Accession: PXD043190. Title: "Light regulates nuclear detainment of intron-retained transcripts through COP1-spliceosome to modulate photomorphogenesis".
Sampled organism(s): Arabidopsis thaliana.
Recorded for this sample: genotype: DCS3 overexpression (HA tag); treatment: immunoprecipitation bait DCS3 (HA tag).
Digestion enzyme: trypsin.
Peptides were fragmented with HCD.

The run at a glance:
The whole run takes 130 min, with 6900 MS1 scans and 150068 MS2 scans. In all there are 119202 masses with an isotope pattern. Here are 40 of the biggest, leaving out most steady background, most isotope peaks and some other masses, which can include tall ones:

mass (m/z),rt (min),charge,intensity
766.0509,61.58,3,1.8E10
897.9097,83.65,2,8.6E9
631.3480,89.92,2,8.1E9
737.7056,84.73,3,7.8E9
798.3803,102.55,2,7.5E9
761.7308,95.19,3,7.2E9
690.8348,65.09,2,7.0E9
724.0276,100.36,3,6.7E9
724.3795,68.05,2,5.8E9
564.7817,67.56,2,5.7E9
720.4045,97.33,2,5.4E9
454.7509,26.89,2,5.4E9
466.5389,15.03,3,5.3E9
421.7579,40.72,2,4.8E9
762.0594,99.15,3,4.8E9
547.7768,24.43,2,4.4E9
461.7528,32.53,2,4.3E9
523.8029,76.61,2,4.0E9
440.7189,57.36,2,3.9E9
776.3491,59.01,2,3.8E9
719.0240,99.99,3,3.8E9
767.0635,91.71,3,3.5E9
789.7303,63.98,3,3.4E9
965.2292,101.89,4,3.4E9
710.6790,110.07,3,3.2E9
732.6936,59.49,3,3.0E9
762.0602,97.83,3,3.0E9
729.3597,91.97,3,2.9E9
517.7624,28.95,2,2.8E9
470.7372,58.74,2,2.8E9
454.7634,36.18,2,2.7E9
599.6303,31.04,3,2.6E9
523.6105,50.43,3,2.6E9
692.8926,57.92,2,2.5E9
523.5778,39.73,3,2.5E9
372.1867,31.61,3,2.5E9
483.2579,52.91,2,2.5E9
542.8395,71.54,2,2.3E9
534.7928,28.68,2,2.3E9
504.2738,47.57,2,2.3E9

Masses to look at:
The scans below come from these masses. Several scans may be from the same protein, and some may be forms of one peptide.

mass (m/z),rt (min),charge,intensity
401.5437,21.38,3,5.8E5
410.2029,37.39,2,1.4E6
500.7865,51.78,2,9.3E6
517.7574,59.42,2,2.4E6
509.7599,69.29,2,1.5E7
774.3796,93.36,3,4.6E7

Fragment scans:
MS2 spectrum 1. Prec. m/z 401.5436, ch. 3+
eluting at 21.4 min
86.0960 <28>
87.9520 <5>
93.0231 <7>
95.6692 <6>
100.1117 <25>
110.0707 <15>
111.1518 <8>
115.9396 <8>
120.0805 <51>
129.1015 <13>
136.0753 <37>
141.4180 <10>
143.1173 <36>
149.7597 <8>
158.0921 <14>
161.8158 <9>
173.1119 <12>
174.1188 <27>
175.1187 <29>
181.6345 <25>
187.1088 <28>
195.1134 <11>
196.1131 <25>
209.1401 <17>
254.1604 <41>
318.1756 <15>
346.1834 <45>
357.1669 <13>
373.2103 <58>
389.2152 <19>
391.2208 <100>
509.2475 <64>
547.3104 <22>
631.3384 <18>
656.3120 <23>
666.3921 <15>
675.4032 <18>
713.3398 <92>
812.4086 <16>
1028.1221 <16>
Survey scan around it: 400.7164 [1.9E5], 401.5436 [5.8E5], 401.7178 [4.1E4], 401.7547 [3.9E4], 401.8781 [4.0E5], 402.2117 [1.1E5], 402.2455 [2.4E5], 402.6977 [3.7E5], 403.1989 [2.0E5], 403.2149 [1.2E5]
Candidate: RPHVGFYGNR (prob. 0.99)
Fragment matches: {"immonium H": 110.0707, "immonium F": 120.0805, "immonium Y": 136.0753, "y(1)-NH3": 158.0921, "y(1)": 175.1187, "b(3)-H2O++": 187.1088, "b(3)++": 196.1131, "b(2)": 254.1604, "y(3)": 346.1834, "y(6)++": 357.1669, "b(3)-H2O": 373.2103, "b(3)": 391.2208, "y(4)": 509.2475, "b(5)": 547.3104, "y(5)": 656.3120, "y(6)": 713.3398, "y(7)": 812.4086}

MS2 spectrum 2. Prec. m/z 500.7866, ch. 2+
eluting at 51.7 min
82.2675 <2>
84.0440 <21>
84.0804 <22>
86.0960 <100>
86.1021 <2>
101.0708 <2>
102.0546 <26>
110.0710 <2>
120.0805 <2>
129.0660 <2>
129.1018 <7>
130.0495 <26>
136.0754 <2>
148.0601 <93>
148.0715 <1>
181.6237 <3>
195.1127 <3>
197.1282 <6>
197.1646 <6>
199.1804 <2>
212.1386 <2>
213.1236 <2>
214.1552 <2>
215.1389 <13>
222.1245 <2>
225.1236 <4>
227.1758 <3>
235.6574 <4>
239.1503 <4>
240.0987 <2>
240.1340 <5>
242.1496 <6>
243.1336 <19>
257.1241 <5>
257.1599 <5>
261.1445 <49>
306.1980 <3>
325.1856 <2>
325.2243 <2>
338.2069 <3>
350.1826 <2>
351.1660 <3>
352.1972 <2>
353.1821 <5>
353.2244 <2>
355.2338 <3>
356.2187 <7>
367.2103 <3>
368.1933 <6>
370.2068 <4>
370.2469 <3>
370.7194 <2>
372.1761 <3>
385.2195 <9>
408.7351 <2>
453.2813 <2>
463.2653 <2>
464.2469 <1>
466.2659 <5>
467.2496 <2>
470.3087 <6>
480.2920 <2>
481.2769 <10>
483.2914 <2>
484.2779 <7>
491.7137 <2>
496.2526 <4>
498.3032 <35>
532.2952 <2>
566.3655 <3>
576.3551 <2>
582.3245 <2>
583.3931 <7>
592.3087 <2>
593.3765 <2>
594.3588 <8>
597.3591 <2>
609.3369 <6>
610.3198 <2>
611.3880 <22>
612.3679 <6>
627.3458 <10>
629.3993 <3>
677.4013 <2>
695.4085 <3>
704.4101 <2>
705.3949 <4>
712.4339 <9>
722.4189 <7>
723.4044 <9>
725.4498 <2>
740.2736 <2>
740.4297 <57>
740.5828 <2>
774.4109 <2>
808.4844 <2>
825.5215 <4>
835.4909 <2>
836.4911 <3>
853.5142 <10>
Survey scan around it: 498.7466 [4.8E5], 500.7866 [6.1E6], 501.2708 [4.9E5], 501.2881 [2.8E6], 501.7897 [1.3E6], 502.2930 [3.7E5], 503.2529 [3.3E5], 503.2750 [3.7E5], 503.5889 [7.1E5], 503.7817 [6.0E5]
Candidate: AVAQLKEIE (prob. 0.95)
Fragment matches: {"immonium E-H2O": 84.0440, "immonium K-NH3": 84.0804, "immonium L/I": 86.0960, "immonium Q": 101.0708, "immonium E": 102.0546, "y(1)-H2O": 130.0495, "y(1)": 148.0601, "a(3)": 214.1552, "b(3)": 242.1496, "y(2)-H2O": 243.1336, "y(2)": 261.1445, "b(6)++": 306.1980, "b(4)-H2O": 352.1972, "b(4)-NH3": 353.1821, "b(4)": 370.2068, "internal-QLK": 370.2469, "b(7)++": 370.7194, "y(3)-H2O": 372.1761, "b(5)-NH3": 466.2659, "b(5)": 483.2914, "a(6)": 583.3931, "b(6)-H2O": 593.3765, "b(6)-NH3": 594.3588, "b(6)": 611.3880, "a(7)": 712.4339, "b(7)-H2O": 722.4189, "b(7)-NH3": 723.4044, "b(7)": 740.4297, "a(8)": 825.5215, "b(8)-NH3": 836.4911, "b(8)": 853.5142}

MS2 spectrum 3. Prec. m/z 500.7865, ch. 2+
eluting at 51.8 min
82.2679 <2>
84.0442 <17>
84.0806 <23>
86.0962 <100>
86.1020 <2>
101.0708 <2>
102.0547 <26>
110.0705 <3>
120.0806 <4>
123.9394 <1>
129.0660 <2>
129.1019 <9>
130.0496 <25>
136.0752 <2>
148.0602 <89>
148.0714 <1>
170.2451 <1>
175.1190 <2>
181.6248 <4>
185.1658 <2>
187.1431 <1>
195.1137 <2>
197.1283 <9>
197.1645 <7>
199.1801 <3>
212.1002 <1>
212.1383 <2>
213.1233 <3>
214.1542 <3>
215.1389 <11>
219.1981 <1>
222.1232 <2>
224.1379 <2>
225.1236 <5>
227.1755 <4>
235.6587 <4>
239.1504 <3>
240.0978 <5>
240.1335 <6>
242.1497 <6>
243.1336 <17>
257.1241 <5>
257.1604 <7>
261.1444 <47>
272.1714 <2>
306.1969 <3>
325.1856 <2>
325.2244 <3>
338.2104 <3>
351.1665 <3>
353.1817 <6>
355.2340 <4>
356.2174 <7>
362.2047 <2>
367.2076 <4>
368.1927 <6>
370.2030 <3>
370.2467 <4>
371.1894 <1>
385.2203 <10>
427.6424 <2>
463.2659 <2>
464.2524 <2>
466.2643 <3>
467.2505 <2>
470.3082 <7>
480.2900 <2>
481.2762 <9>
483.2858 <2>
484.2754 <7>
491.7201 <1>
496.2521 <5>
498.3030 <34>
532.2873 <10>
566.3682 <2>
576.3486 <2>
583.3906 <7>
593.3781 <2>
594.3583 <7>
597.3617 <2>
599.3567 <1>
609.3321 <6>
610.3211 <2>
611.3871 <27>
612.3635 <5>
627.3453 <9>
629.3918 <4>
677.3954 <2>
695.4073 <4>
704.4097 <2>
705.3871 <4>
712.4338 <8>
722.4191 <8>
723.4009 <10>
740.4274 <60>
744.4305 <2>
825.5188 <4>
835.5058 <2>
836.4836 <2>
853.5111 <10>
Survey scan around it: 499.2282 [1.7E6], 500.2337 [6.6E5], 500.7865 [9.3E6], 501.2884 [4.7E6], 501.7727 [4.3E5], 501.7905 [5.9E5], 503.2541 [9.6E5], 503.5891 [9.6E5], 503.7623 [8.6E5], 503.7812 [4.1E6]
Candidate: AVAQKLEIE (prob. 0.55) or AVAQLKEIE (prob. 0.20) or another sequence or form (prob. 0.25)
The peaks leave doubt about the order of one residue pair.
Fragment matches (best match): {"immonium E-H2O": 84.0442, "immonium K-NH3": 84.0806, "immonium L/I": 86.0962, "immonium Q": 101.0708, "immonium E": 102.0547, "y(1)-H2O": 130.0496, "y(1)": 148.0602, "a(3)": 214.1542, "b(3)-H2O": 224.1379, "b(3)": 242.1497, "y(2)-H2O": 243.1336, "internal-QK": 257.1604, "y(2)": 261.1444, "b(6)++": 306.1969, "b(4)-NH3": 353.1817, "internal-LEI": 356.2174, "b(7)-NH3++": 362.2047, "internal-QKL": 370.2467, "a(5)": 470.3082, "b(5)-H2O": 480.2900, "b(5)-NH3": 481.2762, "b(5)": 498.3030, "a(6)": 583.3906, "b(6)-H2O": 593.3781, "b(6)-NH3": 594.3583, "b(6)": 611.3871, "a(7)": 712.4338, "b(7)-H2O": 722.4191, "b(7)-NH3": 723.4009, "b(7)": 740.4274, "a(8)": 825.5188, "b(8)-H2O": 835.5058, "b(8)-NH3": 836.4836, "b(8)": 853.5111}

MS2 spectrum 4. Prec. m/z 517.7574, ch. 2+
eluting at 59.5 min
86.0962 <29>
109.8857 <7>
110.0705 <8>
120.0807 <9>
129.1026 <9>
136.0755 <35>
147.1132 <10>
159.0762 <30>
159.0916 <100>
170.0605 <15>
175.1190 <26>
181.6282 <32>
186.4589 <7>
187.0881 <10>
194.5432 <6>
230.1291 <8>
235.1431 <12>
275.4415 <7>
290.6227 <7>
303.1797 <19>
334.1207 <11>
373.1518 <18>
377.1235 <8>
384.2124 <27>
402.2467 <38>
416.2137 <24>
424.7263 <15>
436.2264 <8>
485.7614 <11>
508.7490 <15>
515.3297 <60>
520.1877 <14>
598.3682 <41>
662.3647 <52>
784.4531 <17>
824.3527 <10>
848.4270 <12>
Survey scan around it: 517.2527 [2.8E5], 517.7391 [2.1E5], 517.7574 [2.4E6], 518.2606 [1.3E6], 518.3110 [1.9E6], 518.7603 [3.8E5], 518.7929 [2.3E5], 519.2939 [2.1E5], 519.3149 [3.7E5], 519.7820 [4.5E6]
Candidate: WADM(ox)QLVR (prob. 0.95)
Fragment matches: {"immonium L/I": 86.0962, "immonium W": 159.0916, "y(1)": 175.1190, "a(2)": 230.1291, "b(3)": 373.1518, "y(7)++": 424.7263, "precursor-CH4SO++": 485.7614, "precursor-H2O++": 508.7490, "y(4)": 515.3297, "b(4)": 520.1877, "y(5)-CH4SO": 598.3682, "y(5)": 662.3647, "y(7)": 848.4270}

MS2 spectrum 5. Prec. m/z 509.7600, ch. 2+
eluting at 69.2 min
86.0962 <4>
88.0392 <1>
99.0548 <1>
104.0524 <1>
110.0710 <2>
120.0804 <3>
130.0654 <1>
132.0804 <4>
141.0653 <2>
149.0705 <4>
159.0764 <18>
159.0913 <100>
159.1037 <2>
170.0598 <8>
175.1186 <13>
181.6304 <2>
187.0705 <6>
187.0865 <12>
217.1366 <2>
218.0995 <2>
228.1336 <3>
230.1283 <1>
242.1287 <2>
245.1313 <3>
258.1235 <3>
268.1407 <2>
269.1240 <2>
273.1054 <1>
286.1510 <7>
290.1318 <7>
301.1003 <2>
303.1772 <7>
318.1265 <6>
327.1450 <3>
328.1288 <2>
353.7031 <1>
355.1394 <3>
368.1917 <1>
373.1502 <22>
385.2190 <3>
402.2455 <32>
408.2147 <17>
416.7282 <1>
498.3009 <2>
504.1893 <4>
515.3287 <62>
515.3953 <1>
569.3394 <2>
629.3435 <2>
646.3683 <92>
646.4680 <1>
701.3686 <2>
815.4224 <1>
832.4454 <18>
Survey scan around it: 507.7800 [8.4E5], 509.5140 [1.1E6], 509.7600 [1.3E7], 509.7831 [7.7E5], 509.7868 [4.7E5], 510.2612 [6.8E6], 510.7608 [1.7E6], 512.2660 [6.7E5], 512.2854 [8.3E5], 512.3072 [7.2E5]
Relative to scan 4, the neutral mass is about 15.99 Da lighter. Recurring here: that scan's b(3), y(1) and y(4). Moved by the same mass: scan 4's b(4) to 504.1893, y(5) to 646.3683.
Candidate: WADMQLVR (prob. 0.85) or WADMLQVR (prob. 0.15)
The peaks leave doubt about the order of one residue pair.
Fragment matches (best match): {"immonium L/I": 86.0962, "immonium D": 88.0392, "immonium M": 104.0524, "internal-AD-CO": 159.0764, "immonium W": 159.0913, "y(1)": 175.1186, "internal-AD": 187.0705, "a(2)": 230.1283, "b(2)": 258.1235, "b(3)-H2O": 355.1394, "b(3)": 373.1502, "y(4)-NH3": 498.3009, "b(4)": 504.1893, "y(4)": 515.3287, "y(5)-NH3": 629.3435, "y(5)": 646.3683}

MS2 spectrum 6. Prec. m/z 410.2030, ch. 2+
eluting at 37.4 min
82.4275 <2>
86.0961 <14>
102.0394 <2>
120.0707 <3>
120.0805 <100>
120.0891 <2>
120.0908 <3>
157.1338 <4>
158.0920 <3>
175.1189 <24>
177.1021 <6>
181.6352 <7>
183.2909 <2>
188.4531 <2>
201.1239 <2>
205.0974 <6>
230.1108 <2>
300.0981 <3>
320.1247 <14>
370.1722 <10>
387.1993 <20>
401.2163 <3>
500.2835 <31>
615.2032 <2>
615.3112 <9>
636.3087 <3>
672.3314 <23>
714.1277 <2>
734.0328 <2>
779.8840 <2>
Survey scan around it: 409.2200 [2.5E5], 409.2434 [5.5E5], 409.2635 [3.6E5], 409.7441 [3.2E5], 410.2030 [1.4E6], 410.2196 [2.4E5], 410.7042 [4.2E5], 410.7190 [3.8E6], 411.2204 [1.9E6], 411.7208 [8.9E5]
Candidate: FGDLPDR (prob. 0.99)
Fragment matches: {"immonium L/I": 86.0961, "immonium F": 120.0805, "y(1)-NH3": 158.0920, "y(1)": 175.1189, "a(2)": 177.1021, "b(2)": 205.0974, "b(3)": 320.1247, "y(3)-NH3": 370.1722, "y(3)": 387.1993, "y(4)": 500.2835, "y(5)": 615.3112, "y(6)": 672.3314}

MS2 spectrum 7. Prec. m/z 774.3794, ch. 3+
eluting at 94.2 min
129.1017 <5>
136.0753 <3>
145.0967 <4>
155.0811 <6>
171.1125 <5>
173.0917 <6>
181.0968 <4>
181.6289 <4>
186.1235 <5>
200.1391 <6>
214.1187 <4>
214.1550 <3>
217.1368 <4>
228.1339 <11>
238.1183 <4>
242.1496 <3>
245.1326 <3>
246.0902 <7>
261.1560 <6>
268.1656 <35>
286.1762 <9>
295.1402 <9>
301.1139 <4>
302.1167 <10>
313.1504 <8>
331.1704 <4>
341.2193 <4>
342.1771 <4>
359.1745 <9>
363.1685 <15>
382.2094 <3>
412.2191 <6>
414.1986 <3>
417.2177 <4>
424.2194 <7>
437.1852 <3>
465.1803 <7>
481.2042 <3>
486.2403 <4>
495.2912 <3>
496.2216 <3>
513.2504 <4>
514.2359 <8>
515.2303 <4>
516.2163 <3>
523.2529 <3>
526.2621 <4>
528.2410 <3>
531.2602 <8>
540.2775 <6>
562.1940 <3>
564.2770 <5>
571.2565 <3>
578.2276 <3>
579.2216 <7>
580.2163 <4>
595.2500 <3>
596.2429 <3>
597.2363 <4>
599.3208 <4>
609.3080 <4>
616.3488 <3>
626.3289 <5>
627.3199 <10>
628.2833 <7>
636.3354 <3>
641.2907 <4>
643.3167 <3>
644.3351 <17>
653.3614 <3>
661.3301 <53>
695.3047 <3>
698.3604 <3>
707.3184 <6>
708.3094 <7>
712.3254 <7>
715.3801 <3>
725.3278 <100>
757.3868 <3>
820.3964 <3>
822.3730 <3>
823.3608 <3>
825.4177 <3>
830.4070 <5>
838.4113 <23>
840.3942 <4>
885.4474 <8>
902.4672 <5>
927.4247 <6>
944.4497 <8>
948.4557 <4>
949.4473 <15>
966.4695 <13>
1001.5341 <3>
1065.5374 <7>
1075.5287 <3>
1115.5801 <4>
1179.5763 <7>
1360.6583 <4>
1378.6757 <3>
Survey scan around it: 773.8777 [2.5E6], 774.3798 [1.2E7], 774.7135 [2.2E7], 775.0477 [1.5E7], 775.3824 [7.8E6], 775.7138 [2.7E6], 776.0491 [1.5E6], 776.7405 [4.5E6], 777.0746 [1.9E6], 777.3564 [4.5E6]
Candidate: not identified

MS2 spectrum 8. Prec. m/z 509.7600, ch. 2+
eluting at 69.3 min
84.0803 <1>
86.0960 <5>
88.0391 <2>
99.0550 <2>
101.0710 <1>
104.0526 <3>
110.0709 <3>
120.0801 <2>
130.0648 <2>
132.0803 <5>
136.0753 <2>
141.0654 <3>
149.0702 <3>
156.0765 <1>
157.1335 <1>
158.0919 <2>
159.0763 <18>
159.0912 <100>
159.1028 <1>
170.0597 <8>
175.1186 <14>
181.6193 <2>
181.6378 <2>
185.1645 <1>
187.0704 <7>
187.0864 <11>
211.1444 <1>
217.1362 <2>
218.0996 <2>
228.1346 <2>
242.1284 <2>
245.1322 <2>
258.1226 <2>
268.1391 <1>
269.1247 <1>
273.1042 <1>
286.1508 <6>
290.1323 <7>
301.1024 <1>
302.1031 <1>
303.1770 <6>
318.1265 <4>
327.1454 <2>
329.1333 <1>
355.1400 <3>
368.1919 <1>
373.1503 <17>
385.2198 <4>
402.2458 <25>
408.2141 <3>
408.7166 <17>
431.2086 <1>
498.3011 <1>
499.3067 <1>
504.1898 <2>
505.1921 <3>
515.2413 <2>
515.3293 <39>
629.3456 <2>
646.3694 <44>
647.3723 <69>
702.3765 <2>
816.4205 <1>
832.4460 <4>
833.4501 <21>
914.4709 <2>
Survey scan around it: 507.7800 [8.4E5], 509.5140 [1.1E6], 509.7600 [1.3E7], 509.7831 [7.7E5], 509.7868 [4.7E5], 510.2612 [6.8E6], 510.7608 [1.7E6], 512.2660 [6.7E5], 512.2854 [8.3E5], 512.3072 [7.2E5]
Same precursor as scan 5 and at about the same time. Shared peaks include that scan's b(2), b(3), b(4), y(1), y(4) and y(5).
Candidate: WADMQLVR (prob. 0.85) or WADMLQVR (prob. 0.15)
The peaks leave doubt about the order of one residue pair.
Fragment matches (best match): {"immonium L/I": 86.0960, "immonium D": 88.0391, "immonium Q": 101.0710, "immonium M": 104.0526, "y(1)-NH3": 158.0919, "internal-AD-CO": 159.0763, "immonium W": 159.0912, "y(1)": 175.1186, "internal-AD": 187.0704, "b(2)": 258.1226, "b(3)-H2O": 355.1400, "b(3)": 373.1503, "y(4)-NH3": 498.3011, "b(4)": 504.1898, "y(4)": 515.3293, "y(5)-NH3": 629.3456, "y(5)": 646.3694}

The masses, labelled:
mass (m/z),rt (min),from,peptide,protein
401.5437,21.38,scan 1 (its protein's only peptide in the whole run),RPHVGFYGNR,PER69 (rests on one peptide)
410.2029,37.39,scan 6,FGDLPDR,SUVR5
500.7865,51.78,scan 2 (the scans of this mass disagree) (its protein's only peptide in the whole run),AVAQLKEIE,JAB1/MPN/MOV34 metalloenzyme domain-containing protein (A0A5S9Y7S7) (rests on one peptide)
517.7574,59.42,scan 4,WADM(ox)QLVR,SUVR5
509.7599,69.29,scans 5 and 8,WADMQLVR,SUVR5
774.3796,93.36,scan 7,unlabelled,-

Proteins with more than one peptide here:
- Scans 4, 5, 6 and 8: 2 peptides of Histone-lysine N-methyltransferase SUVR5 (SUVR5, O64827). These scans cover residues 120-127 and 995-1001 of its 1382 residues.